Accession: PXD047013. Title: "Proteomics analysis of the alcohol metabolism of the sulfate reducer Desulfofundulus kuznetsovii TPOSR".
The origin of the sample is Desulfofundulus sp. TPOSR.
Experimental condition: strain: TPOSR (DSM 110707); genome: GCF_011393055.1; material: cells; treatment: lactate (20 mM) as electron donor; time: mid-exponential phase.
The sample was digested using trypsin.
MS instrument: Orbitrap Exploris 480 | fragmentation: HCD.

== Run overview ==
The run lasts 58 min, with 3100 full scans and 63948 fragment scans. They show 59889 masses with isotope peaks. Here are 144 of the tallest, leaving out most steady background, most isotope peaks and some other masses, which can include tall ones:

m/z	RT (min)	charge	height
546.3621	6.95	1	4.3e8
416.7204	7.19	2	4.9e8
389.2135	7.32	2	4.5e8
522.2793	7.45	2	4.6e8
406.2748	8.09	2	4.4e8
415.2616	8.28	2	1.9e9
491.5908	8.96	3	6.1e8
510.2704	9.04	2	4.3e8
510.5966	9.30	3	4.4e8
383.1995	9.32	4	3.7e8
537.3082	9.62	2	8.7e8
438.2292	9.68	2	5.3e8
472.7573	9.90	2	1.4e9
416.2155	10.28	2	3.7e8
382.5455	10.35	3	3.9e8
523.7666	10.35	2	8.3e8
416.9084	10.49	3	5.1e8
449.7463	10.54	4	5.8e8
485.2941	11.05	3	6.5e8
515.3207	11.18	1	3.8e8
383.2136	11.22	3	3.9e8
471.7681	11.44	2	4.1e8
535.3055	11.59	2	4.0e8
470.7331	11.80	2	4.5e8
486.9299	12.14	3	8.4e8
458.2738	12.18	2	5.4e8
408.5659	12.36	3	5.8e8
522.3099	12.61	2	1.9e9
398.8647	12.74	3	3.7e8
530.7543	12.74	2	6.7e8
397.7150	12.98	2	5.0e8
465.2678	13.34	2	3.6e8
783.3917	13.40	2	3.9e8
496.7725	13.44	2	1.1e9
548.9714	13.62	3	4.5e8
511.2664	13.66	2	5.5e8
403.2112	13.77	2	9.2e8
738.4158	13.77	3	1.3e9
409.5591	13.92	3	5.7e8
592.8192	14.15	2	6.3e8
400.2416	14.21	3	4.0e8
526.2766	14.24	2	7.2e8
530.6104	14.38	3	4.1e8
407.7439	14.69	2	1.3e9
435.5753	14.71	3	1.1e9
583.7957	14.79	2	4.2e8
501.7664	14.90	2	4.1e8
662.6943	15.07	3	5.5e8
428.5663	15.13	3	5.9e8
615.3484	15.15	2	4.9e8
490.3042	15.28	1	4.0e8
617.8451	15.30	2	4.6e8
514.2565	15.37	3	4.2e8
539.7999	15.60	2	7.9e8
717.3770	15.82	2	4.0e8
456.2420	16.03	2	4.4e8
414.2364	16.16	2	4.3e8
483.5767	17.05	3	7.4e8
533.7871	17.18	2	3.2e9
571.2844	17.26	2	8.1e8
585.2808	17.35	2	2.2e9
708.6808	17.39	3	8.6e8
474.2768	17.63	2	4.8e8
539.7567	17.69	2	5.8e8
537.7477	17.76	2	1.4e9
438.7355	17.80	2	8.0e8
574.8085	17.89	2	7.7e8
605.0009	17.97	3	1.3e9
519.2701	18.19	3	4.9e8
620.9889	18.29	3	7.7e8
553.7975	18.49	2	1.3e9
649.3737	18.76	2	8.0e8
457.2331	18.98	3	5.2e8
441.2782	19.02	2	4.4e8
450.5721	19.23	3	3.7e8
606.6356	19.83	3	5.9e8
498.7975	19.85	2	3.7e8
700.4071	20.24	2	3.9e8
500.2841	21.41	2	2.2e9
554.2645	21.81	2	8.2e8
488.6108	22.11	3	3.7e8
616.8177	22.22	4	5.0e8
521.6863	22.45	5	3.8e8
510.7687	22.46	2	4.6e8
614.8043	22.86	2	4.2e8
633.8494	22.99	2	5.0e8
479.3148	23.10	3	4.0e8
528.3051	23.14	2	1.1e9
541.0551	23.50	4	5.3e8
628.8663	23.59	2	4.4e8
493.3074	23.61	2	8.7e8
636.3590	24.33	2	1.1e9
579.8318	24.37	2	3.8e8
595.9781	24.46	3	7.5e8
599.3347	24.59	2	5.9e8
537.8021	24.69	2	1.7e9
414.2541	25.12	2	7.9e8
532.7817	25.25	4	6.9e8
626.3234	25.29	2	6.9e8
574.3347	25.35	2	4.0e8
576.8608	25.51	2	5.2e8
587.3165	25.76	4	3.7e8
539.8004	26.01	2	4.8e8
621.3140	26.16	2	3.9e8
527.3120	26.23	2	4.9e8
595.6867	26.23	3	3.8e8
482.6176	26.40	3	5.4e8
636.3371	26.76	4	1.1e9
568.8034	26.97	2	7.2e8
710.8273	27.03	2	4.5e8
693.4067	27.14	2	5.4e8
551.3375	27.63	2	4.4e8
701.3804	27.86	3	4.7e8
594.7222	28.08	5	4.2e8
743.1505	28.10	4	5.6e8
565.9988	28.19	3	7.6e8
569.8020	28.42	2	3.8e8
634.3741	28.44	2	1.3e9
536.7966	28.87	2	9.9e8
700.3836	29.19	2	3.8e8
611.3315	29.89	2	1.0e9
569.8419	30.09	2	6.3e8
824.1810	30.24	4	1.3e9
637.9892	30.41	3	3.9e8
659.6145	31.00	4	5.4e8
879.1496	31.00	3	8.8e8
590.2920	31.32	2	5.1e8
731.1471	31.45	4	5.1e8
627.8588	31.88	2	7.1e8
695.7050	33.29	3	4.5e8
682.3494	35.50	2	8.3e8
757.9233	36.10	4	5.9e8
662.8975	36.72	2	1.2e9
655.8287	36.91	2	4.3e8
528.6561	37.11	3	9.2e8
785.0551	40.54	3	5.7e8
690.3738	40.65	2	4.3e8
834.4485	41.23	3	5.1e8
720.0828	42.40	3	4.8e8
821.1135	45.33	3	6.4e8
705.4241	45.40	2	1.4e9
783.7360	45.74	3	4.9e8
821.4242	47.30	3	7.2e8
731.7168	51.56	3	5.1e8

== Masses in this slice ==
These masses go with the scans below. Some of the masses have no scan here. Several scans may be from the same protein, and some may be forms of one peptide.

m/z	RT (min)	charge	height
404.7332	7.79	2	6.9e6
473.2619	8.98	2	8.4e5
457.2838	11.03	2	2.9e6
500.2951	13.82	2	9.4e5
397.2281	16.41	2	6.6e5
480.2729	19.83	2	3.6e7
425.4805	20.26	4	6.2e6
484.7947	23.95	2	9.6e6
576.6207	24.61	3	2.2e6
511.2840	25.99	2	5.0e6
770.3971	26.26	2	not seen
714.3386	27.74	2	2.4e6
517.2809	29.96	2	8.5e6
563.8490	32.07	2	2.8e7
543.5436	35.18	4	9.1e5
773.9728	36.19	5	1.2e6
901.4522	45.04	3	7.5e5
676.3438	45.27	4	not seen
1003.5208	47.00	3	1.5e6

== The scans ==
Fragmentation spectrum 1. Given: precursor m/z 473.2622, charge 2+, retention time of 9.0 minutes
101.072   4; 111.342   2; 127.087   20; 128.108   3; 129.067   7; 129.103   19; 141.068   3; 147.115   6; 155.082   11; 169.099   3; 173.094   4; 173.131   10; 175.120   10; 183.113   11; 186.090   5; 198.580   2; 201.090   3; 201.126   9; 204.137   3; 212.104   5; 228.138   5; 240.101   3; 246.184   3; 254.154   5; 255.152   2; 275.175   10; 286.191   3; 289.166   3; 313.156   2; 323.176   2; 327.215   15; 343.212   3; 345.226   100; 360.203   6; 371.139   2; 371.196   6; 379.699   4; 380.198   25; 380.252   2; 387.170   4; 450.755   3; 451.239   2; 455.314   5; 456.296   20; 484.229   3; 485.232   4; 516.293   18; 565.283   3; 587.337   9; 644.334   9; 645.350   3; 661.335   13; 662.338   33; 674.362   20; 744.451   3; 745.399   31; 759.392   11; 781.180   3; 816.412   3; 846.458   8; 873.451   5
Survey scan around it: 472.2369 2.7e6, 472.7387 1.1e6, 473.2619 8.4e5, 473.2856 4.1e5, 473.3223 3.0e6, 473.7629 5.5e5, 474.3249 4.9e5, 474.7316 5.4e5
First choice: VTASAGVAGGR
Chance of being right: 99%
Not ruled out: n/a
Peaks accounted for:
  745.399 y9
  674.362 y8
  516.293 y6
  183.113 b2-18
  175.120 y1
  173.131 a2
  587.337 y7
  201.126 b2
  846.458 y10
  360.203 y4
  228.138 internal AGV
  186.090 internal AGG
  254.154 b3-18
  289.166 y3

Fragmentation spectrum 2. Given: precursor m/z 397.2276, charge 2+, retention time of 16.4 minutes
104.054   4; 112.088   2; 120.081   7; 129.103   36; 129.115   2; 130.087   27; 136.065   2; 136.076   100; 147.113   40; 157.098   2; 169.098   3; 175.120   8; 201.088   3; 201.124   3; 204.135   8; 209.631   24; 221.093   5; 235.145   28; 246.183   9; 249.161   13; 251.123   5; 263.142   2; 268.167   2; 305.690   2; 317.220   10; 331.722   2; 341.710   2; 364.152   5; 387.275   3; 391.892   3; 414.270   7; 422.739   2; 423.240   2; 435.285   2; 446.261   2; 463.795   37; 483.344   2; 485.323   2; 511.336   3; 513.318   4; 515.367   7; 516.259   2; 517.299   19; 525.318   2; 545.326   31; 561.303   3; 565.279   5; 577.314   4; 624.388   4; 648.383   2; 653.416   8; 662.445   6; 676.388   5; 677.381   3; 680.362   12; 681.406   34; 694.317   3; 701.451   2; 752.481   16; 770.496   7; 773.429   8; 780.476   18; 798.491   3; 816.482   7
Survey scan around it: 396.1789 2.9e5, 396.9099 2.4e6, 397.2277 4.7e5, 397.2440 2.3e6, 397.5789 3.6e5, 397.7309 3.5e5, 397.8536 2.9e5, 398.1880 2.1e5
First choice: LYAEIGK
Chance of being right: 95%
Not ruled out: n/a
Peaks accounted for:
  136.076 imm Y
  147.113 y1
  129.103 y1-18
  130.087 y1-17
  517.299 y5
  249.161 a2
  680.362 y6
  317.220 y3
  204.135 y2
  364.152 internal YAE
  446.261 y4

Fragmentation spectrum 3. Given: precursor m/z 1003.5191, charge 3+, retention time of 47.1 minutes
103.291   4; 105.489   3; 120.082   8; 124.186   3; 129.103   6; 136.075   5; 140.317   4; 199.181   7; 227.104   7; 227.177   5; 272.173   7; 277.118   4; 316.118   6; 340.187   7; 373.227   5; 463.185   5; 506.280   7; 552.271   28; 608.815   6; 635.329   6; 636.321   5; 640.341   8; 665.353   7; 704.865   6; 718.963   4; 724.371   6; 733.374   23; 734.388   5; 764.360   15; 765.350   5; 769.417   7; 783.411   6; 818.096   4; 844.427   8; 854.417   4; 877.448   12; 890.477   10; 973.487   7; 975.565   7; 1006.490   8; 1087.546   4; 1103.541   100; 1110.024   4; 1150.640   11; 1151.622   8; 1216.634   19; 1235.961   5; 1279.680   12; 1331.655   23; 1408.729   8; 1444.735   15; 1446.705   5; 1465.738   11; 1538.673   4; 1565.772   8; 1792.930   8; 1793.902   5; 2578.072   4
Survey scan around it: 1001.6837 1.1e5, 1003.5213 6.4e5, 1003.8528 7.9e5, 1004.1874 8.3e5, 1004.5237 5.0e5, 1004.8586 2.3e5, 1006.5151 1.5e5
First choice: LLYTRDQIFEEGVLDLPEIEEYAPR
Chance of being right: 99%
Not ruled out: n/a
Peaks accounted for:
  1103.541 y9
  552.271 y9^2
  733.374 b12^2
  1331.655 y11
  1216.634 y10
  1444.735 y12
  764.360 y6
  1279.680 b10
  877.448 y7
  1150.640 b9
  1465.738 b12
  890.477 b7
  1006.490 y8
  1792.930 b15
  640.341 b10^2
  120.082 imm F
  1408.729 b11
  506.280 y4
  272.173 y2
  199.181 a2
  227.104 internal PE
  340.187 internal LPE
  704.865 b11^2
  724.371 b12-18^2
  316.118 internal EEG
  608.815 y10^2
  635.329 y5
  463.185 internal FEEG
  227.177 b2
  136.075 imm Y
  277.118 internal FE

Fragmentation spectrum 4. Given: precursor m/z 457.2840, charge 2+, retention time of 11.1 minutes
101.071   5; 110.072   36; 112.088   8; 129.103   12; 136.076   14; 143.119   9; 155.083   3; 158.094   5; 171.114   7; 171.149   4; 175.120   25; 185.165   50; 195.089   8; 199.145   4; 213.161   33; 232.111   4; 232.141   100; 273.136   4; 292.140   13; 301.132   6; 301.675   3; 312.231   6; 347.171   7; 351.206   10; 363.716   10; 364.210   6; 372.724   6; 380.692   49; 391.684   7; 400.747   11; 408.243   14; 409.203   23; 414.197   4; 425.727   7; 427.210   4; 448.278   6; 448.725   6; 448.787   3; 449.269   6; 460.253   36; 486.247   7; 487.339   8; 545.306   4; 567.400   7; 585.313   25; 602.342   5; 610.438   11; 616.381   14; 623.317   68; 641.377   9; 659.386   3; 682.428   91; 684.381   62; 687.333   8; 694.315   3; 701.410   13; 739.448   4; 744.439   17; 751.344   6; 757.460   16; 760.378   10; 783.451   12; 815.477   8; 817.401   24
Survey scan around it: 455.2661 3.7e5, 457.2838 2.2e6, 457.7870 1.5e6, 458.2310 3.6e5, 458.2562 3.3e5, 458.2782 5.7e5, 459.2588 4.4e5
First choice: LVVVRDGR
Chance of being right: 99%
Not ruled out: n/a
Peaks accounted for:
  232.141 y2
  682.428 b6
  684.381 y6-17
  185.165 a2
  213.161 b2
  585.313 y5-17
  175.120 y1
  701.410 y6
  783.451 y7-17
  400.747 y7^2
  351.206 y6^2
  112.088 imm R-17
  347.171 y3
  567.400 b5
  486.247 y4-17
  312.231 b3
  448.278 precursor-18^2
  602.342 y5
  158.094 y1-17
  171.149 internal VV-28
  199.145 internal VV
  739.448 b7
  301.675 y5^2

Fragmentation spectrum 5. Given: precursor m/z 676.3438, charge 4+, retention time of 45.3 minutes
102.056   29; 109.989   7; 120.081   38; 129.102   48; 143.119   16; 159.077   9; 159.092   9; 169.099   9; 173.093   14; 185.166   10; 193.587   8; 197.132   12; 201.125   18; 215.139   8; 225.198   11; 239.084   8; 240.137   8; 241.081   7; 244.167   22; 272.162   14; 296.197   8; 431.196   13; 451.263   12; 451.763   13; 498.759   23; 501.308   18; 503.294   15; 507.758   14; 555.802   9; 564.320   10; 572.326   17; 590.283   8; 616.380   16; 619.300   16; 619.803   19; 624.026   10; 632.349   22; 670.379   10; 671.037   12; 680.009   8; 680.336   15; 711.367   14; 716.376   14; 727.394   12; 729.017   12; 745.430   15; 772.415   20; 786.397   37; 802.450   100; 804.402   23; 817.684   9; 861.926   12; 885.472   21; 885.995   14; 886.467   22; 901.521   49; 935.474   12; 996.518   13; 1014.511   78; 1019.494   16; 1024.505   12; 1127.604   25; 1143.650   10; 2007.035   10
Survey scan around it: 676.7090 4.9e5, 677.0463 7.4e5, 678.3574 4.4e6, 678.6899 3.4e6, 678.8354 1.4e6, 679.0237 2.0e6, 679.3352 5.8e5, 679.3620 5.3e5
First choice: TGLVFFPAFDWAISPTHPEREER
Chance of being right: 90%
Not ruled out: n/a
Peaks accounted for:
  120.081 imm F
  102.056 imm E
  804.402 y13^2
  244.167 a3
  619.803 y10^2 M+1
  1019.494 y17^2
  619.300 y10^2
  711.367 y12^2
  272.162 b3
  861.926 y14^2
  729.017 y18^3
  935.474 b17-18^2
  159.092 imm W
  159.077 b2
  680.009 y17^3

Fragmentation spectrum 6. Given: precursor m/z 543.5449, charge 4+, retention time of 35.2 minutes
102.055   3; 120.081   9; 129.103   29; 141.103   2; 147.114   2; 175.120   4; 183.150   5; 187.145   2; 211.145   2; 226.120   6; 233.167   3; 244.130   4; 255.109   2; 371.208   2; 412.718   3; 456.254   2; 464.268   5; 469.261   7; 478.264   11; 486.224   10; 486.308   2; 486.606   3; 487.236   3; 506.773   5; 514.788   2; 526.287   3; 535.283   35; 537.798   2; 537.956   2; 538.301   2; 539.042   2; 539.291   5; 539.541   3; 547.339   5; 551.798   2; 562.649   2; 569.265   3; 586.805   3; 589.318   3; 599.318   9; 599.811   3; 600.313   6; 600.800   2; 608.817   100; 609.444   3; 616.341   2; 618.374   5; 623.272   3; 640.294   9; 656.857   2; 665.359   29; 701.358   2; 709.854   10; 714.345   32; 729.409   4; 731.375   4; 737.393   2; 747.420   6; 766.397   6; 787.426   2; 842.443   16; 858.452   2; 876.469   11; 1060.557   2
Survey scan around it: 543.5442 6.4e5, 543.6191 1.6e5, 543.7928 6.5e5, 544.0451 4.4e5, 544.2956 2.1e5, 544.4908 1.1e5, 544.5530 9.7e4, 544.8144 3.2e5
First choice: DRVDLDKIFGTGTFFQRR
Chance of being right: 90%
Not ruled out: n/a
Peaks accounted for:
  608.817 y10^2
  535.283 y9^2
  714.345 b6
  665.359 y11^2
  842.443 b7
  478.264 b8^2
  486.224 b4
  120.081 imm F
  599.318 b5
  469.261 b8-18^2
  600.313 y10-17^2
  539.291 precursor-17^4
  506.773 y8^2
  175.120 y1
  729.409 y12^2
  244.130 internal DK
  412.718 b7-18^2
  599.811 y10-18^2
  589.318 y4-17
  486.606 y12^3
  539.541 precursor-17^4 M+1
  255.109 b2-17
  551.798 b9^2
  539.042 precursor-18^4
  514.788 y17^4
  371.208 b3
  701.358 b13-17^2
  562.649 y14^3
  456.254 y7^2

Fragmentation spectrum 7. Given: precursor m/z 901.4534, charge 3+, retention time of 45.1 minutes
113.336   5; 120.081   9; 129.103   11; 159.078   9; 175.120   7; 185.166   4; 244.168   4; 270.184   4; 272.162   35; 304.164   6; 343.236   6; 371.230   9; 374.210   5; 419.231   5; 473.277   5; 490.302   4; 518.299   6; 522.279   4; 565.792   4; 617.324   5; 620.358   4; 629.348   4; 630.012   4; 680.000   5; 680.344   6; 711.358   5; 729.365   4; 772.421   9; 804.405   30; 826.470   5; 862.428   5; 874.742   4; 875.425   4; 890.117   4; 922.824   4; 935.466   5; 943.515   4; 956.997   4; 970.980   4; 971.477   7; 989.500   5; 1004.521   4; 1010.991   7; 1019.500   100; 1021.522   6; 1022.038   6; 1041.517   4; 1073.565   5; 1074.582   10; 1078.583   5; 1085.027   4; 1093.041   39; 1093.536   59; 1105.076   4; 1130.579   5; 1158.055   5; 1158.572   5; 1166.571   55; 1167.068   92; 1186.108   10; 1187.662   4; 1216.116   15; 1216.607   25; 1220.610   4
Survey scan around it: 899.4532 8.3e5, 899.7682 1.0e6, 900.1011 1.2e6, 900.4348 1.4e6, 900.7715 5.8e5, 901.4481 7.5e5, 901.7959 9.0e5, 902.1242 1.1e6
Same neutral mass as scan 5, in a different charge state and at about the same time. The peaks in common include that scan's b2, b3, y12^2, y13^2 and y17^2.
First choice: TGLVFFPAFDWAISPTHPEREER
Chance of being right: 90%
Not ruled out: n/a
Peaks accounted for:
  1019.500 y17^2
  1167.068 y19^2 M+1
  1093.536 y18^2 M+1
  1166.571 y19^2
  1093.041 y18^2
  272.162 b3
  804.405 y13^2
  1216.116 y20^2
  120.081 imm F
  371.230 b4
  159.078 b2
  175.120 y1
  971.477 y16^2 M+1
  1010.991 y17-17^2
  304.164 y2
  343.236 a4
  518.299 b5
  935.466 b17-18^2
  1158.055 y19-17^2
  711.358 y12^2
  970.980 y16^2
  270.184 internal GLV
  244.168 a3

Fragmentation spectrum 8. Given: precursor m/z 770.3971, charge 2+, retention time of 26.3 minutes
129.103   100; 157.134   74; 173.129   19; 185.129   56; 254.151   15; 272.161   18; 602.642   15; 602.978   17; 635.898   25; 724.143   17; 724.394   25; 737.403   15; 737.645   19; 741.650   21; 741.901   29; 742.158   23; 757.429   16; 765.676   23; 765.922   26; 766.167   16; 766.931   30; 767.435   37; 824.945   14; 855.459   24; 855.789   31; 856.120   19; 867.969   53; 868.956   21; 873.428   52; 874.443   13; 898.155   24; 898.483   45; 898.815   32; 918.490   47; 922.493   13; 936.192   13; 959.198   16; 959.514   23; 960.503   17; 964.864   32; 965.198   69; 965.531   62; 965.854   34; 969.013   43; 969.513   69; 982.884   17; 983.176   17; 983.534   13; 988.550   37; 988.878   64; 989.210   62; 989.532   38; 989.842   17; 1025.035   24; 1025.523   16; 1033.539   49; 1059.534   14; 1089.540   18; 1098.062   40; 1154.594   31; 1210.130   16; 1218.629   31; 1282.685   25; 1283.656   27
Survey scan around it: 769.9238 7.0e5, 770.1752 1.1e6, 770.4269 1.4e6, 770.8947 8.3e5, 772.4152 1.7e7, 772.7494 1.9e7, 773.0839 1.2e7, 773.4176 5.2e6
First choice: VIGPNSVGMINPGER
Chance of being right: 60%
Not ruled out: n/a
Peaks accounted for:
  873.428 y8
  1218.629 b13-18
  724.394 b8
  1059.534 y10

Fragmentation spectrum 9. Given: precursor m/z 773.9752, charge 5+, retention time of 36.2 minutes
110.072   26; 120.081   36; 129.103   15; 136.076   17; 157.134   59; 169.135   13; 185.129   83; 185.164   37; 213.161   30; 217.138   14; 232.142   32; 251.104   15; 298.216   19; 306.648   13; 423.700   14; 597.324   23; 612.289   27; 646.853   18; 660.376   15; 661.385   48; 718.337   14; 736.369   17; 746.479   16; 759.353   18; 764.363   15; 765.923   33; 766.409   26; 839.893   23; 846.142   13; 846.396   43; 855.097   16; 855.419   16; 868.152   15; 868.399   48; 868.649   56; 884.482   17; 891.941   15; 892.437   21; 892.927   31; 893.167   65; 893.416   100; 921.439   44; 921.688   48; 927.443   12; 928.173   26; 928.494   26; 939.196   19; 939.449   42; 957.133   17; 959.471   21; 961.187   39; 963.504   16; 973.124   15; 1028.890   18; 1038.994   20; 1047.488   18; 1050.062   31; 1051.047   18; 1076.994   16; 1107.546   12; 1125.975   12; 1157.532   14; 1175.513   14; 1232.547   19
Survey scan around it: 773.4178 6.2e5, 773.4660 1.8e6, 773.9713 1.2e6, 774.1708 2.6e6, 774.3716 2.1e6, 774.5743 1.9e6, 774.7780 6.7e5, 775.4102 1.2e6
First choice: IAIVDSDVHHGDGTQDIFYHDPDVLFISFHQDGR
Chance of being right: 60%
Not ruled out: n/a
Peaks accounted for:
  185.129 b2
  157.134 a2
  846.396 y7
  120.081 imm F
  232.142 y2
  612.289 y5
  110.072 imm H
  959.471 y8
  892.437 y15^2 M+1
  298.216 b3
  759.353 y6
  136.076 imm Y
  891.941 y15^2
  764.363 b15-18^2
  423.700 y7^2
  306.648 y5^2

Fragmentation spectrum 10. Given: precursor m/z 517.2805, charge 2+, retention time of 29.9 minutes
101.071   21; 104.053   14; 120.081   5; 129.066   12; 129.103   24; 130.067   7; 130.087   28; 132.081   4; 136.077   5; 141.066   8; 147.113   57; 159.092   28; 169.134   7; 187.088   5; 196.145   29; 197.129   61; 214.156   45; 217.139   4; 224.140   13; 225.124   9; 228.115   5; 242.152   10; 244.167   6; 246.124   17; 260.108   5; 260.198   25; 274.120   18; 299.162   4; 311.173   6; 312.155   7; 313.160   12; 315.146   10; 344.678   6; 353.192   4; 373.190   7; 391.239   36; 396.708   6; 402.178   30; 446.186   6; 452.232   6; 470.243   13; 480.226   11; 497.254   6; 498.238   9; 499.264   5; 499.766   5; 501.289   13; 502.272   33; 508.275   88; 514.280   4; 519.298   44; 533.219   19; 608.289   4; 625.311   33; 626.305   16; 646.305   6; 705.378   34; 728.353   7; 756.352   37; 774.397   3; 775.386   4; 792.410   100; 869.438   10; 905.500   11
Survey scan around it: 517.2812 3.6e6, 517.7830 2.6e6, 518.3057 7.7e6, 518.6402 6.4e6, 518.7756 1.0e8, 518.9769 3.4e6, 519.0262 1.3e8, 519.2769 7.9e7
First choice: QLSWQMIK
Chance of being right: 99%
Not ruled out: n/a
Peaks accounted for:
  792.410 y6
  508.275 precursor-18^2
  147.113 y1
  214.156 a2
  519.298 y4
  756.352 b6-18
  391.239 y3
  705.378 y5
  502.272 y4-17
  625.311 b5-18
  402.178 internal SWQ
  159.092 imm W
  130.087 y1-17
  260.198 y2
  129.103 y1-18
  101.071 a1
  533.219 internal SWQM
  274.120 internal SW
  246.124 internal SW-28
  104.053 imm M
  224.140 b2-18
  501.289 y4-18
  905.500 y7
  315.146 internal WQ
  869.438 b7-18
  242.152 b2
  225.124 b2-17
  498.238 b4-17
  312.155 b3-17
  373.190 internal QMI
  344.678 y5-17^2
  497.254 b4-18
  311.173 b3-18
  396.708 y6^2
  446.186 internal WQM
  260.108 internal QM
  775.386 y6-17
  353.192 y5^2
  774.397 y6-18

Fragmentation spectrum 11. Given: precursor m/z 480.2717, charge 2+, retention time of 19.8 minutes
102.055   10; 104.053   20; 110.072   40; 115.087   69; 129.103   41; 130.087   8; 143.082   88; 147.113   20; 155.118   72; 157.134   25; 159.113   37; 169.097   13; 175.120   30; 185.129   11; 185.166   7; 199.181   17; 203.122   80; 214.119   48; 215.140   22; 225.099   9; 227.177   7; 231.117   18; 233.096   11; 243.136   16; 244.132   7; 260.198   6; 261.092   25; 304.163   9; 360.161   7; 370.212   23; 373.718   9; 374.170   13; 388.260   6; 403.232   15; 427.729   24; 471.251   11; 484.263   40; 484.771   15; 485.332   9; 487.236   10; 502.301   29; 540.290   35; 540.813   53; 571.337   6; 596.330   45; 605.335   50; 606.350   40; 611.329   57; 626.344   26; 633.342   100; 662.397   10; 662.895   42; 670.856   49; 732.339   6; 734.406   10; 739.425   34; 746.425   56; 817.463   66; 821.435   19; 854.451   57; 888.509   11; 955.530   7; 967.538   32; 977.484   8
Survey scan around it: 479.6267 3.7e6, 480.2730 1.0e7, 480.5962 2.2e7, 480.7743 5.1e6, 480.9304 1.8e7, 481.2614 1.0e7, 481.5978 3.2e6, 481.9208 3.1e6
First choice: AAALMNQLK
Chance of being right: 99%
Not ruled out: n/a
Peaks accounted for:
  633.342 y5
  143.082 b2
  115.087 a2
  817.463 y7
  746.425 y6
  214.119 b3
  129.103 y1-18
  502.301 y4
  147.113 y1
  104.053 imm M
  888.509 y8
  487.236 internal LMNQ
  373.718 y6^2
  130.087 y1-17
  260.198 y2
  388.260 y3
Looks chimeric with: VMELLDKAHVER, charge 3, m/z 480.60; its peaks: y1 175.120, b2 231.117, y2 304.163, b3 360.161, y3 403.232, y4 540.290, y5 611.329, y6 739.425, y7 854.451, y8 967.538

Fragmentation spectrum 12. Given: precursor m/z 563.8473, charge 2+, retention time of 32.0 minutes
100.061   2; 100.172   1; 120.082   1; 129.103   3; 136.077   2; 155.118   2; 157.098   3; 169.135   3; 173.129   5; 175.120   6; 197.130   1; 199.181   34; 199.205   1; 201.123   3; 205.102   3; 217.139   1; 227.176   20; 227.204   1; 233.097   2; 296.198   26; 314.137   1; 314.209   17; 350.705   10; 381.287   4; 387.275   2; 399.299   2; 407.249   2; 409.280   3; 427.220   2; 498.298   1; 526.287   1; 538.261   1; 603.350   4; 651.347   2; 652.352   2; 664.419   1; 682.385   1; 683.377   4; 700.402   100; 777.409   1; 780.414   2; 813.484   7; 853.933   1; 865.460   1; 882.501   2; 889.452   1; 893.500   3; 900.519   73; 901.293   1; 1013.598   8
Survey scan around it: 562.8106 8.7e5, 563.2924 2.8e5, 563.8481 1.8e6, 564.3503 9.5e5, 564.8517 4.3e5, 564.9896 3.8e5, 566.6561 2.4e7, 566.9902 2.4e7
First choice: ILSIPSELVR
Chance of being right: 99%
Not ruled out: n/a
Peaks accounted for:
  700.402 y6
  900.519 y8
  199.181 a2
  296.198 b3-18
  227.176 b2
  314.209 b3
  350.705 y6^2
  1013.598 y9
  813.484 y7
  175.120 y1
  173.129 internal LS-28
  603.350 y5
  683.377 y6-17
  201.123 internal LS
  409.280 b4-18
  882.501 y8-18
  427.220 internal IPSE
  387.275 y3
  407.249 y7^2
  314.137 internal PSE
  526.287 internal PSELV
  682.385 y6-18

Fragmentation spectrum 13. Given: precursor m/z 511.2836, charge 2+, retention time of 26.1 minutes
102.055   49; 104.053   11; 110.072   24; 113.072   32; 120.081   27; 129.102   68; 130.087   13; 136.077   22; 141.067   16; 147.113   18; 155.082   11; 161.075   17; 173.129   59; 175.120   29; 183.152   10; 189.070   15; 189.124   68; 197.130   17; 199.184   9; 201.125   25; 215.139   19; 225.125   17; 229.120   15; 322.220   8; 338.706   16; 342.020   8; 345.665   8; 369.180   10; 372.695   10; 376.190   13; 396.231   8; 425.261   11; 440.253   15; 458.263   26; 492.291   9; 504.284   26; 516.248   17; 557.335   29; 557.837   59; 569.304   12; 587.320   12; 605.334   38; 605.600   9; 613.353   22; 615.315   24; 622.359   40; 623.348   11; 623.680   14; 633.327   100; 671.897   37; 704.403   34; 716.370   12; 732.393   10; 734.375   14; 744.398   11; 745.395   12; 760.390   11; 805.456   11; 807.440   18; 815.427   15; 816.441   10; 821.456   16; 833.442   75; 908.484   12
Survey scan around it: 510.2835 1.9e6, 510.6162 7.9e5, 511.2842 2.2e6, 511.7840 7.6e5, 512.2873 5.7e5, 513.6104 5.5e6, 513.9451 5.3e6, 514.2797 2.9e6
First choice: TVKEFVEIG
Chance of being right: 85%
Not ruled out: n/a
Peaks accounted for:
  833.442 b7
  189.124 y2
  173.129 a2
  102.055 imm E
  605.334 b5
  704.403 b6
  120.081 imm F
  504.284 internal VKEF
  458.263 b4
  201.125 b2
  440.253 b4-18
  815.427 b7-18
  376.190 internal EFV
  587.320 b5-18
  805.456 a7

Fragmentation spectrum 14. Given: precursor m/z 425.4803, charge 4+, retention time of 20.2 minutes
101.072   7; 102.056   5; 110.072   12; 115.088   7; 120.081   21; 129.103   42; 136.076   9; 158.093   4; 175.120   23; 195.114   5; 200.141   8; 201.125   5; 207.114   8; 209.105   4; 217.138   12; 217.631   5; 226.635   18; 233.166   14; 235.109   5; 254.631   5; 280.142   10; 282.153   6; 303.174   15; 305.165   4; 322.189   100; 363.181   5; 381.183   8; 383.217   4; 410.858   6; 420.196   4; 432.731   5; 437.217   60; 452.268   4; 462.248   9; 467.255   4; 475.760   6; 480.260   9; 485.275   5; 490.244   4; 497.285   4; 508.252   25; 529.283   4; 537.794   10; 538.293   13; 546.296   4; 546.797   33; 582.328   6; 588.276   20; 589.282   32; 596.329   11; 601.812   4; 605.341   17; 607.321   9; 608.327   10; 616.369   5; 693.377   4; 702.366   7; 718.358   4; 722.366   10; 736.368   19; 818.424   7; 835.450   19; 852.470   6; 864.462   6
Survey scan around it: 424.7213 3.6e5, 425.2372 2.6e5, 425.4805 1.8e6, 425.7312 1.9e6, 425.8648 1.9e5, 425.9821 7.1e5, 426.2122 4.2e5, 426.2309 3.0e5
First choice: AAHTVQNLKEVADFR
Chance of being right: 99%
Not ruled out: n/a
Peaks accounted for:
  322.189 y2
  437.217 y3
  546.797 b10^2
  508.252 y4
  175.120 y1
  120.081 imm F
  736.368 y6
  835.450 b8
  110.072 imm H
  596.329 b11^2
  608.327 b6
  280.142 b3
  722.366 b7
  537.794 b10-18^2
  607.321 y5
  480.260 b5
  462.248 b5-18
  101.072 imm Q
  818.424 b8-17
  115.088 a2
  864.462 y7
  432.731 y7^2
  363.181 b4-18
  102.056 imm E
  201.125 internal TV
  485.275 internal NLKE
  254.631 y4^2
  305.165 y2-17
  546.296 y9^2
  420.196 y3-17
  209.105 internal AH
  718.358 y6-18
  490.244 y4-18
  601.812 y10-17^2
  158.093 y1-17

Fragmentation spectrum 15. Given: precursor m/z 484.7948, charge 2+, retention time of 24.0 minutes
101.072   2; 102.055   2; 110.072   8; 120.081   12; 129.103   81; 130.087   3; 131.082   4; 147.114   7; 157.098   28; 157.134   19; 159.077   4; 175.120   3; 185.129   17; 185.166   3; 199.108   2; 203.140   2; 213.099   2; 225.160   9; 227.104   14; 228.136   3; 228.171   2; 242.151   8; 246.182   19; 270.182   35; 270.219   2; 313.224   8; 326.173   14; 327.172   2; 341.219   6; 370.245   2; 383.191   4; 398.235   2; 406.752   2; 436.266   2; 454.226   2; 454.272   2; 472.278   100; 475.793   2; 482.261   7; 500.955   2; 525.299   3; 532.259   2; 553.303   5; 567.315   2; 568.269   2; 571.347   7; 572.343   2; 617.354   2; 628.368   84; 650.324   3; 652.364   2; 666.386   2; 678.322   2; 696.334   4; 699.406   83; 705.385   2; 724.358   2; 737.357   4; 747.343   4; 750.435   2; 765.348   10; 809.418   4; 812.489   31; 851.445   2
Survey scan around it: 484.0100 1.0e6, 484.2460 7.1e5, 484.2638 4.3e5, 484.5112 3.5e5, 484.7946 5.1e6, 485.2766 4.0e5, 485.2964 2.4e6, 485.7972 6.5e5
First choice: GVLAGVPEVK
Chance of being right: 99%
Not ruled out: n/a
Peaks accounted for:
  472.278 y4
  628.368 y6
  699.406 y7
  129.103 a2
  270.182 b3
  812.489 y8
  157.098 b2
  157.134 internal LA-28
  246.182 y2
  185.129 internal LA
  326.173 internal VPE
  227.104 internal PE
  242.151 internal LAG
  313.224 a4
  571.347 y5
  147.114 y1
  341.219 b4
  383.191 internal GVPE
  130.087 y1-17
  228.136 internal AGV
  454.272 y4-18
  475.793 precursor-18^2
  228.171 y2-18
  406.752 y8^2
  199.108 internal PE-28
  102.055 imm E

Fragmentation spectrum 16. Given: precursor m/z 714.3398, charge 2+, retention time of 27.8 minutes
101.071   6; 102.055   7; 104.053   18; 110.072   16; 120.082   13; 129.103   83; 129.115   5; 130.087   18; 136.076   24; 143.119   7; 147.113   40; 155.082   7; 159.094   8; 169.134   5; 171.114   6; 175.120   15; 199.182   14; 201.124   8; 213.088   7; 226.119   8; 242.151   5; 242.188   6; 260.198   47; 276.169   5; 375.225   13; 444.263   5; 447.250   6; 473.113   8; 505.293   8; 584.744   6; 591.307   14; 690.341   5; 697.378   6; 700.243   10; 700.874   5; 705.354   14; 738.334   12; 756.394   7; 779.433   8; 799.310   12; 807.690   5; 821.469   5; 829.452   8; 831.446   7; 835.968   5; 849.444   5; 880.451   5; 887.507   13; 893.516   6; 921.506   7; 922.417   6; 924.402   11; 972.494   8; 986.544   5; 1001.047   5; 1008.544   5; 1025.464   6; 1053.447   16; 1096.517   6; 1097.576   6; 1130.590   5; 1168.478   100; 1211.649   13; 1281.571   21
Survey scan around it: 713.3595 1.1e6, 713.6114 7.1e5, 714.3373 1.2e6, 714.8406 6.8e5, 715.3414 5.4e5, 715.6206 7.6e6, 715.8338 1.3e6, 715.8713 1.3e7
First choice: MDRFSTWEDLK
Chance of being right: 99%
Not ruled out: n/a
Peaks accounted for:
  1168.478 b9
  129.103 y1-18
  260.198 y2
  147.113 y1
  1281.571 b10
  130.087 y1-17
  104.053 imm M
  1053.447 b8
  591.307 y9^2
  120.082 imm F
  375.225 y3
  738.334 b6
  924.402 b7
  159.094 imm W
  102.055 imm E
  584.744 b9^2
  242.188 y2-18
  129.115 imm R
  690.341 y5

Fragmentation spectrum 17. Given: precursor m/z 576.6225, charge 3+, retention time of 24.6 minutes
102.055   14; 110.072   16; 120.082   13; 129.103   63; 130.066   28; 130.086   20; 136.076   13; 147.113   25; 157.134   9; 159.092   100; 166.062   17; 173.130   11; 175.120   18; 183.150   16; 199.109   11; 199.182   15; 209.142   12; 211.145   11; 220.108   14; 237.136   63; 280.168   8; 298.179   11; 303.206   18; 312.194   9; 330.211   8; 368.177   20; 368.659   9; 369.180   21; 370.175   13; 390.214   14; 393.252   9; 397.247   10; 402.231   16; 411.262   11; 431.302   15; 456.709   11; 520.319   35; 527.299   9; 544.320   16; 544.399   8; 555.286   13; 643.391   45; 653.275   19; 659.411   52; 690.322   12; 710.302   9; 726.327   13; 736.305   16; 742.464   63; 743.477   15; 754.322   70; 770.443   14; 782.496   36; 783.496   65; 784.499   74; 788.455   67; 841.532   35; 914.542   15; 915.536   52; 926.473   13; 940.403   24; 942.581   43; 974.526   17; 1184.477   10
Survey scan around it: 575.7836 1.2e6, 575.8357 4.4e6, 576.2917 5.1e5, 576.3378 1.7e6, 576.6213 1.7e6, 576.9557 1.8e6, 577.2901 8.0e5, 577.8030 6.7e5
First choice: M[Oxidation]DRFSTWEDLKGVK
Chance of being right: 99%
Not ruled out: n/a
Peaks accounted for:
  159.092 imm W
  754.322 b6
  788.455 y7
  129.103 y1-18
  659.411 y6
  147.113 y1
  940.403 b7
  130.086 y1-17
  653.275 b5
  303.206 y3
  736.305 b6-18
  431.302 y4
  770.443 y7-18
  102.055 imm E
  120.082 imm F
  555.286 precursor-64^3
  726.327 a6
  690.322 b6-64
  1184.477 b9
  368.659 b6-18^2
  330.211 y6^2
Looks chimeric with: LPTVVVIQQR, charge 2, m/z 576.86; its peaks: y1 175.120, b2 211.145, b3 312.194, b4 411.262, y4 544.320, y5 643.391, y6 742.464, y7 841.532, y8 942.581

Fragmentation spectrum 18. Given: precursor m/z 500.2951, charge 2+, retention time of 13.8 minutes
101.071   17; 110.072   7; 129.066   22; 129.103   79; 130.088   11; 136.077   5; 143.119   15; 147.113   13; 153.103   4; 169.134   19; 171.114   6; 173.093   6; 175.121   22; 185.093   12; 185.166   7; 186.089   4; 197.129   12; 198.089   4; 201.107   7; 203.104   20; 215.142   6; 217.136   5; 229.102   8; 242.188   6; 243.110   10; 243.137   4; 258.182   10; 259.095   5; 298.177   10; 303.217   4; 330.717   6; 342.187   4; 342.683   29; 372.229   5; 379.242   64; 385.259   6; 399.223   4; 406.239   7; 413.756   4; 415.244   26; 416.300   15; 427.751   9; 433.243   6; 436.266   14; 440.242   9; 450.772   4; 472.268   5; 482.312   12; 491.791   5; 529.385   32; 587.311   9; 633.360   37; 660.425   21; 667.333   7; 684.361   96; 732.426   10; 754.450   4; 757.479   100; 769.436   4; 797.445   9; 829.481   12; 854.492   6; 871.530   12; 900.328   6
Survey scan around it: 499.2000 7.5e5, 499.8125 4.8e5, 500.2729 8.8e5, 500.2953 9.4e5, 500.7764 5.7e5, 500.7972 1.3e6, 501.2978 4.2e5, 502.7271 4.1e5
First choice: unassigned

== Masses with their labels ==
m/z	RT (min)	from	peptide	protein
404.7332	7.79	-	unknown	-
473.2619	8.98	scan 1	VTASAGVAGGR	Diguanylate cyclase (GGDEF) domain-containing protein (A0A1M6J154)
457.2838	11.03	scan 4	LVVVRDGR	Diguanylate cyclase (GGDEF) domain-containing protein (A0A1M6J154)
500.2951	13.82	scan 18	unknown	-
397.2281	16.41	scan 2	LYAEIGK	Diguanylate cyclase (GGDEF) domain-containing protein (A0A1M6J154)
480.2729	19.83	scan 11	AAALMNQLK	Diguanylate cyclase (GGDEF) domain-containing protein (A0A1M6J154)
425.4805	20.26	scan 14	AAHTVQNLKEVADFR	Nicotinate phosphoribosyltransferase (A0A1M6KG07)
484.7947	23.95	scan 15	GVLAGVPEVK	Nicotinate phosphoribosyltransferase (A0A1M6KG07)
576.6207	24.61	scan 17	M[Oxidation]DRFSTWEDLKGVK	Creatinine amidohydrolase (A0A1M6KZN3)
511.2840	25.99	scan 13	TVKEFVEIG	Creatinine amidohydrolase (A0A1M6KZN3)
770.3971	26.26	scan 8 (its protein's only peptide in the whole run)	VIGPNSVGMINPGER (uncertain)	Succinyl-CoA synthetase alpha subunit (A0A1M6BKY5), if the peptide is right (rests on one peptide)
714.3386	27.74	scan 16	MDRFSTWEDLK	Creatinine amidohydrolase (A0A1M6KZN3)
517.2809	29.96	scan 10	QLSWQMIK	Diguanylate cyclase (GGDEF) domain-containing protein (A0A1M6J154)
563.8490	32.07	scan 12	ILSIPSELVR	Fe2+ transport system protein FeoA (A0A1M6J5B6)
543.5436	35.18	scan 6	DRVDLDKIFGTGTFFQRR	Acetoin utilization deacetylase AcuC (A0A1M6BMN4)
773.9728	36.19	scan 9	IAIVDSDVHHGDGTQDIFYHDPDVLFISFHQDGR (uncertain)	Acetoin utilization deacetylase AcuC (A0A1M6BMN4), if the peptide is right
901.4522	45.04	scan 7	TGLVFFPAFDWAISPTHPEREER	Acetoin utilization deacetylase AcuC (A0A1M6BMN4)
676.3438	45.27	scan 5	TGLVFFPAFDWAISPTHPEREER	Acetoin utilization deacetylase AcuC (A0A1M6BMN4)
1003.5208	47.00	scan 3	LLYTRDQIFEEGVLDLPEIEEYAPR	Acetoin utilization deacetylase AcuC (A0A1M6BMN4)

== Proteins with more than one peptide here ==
- Scans 1, 2, 4, 10 and 11: 5 peptides of Diguanylate cyclase (GGDEF) domain-containing protein (SAMN02745219_02483, A0A1M6J154, Desulfofundulus thermosubterraneus). These scans cover residues 24-32, 94-101, 111-117, 210-217 and 230-240 of its 287 residues.
- Scans 3, 5, 6 and 7: 3 peptides of Acetoin utilization deacetylase AcuC (SAMN02745219_00449, A0A1M6BMN4, Desulfofundulus thermosubterraneus). These scans cover residues 6-53 and 332-349 of its 456 residues. Scan 9 may belong here too.
- Scans 13, 16 and 17: 3 peptides of Creatinine amidohydrolase (SAMN02745219_03014, A0A1M6KZN3, Desulfofundulus thermosubterraneus). These scans cover residues 1-14 and 225-233 of its 233 residues.
- Scans 14 and 15: 2 peptides of Nicotinate phosphoribosyltransferase (SAMN02745219_02873, A0A1M6KG07, Desulfofundulus thermosubterraneus). These scans cover residues 3-17 and 69-78 of its 347 residues.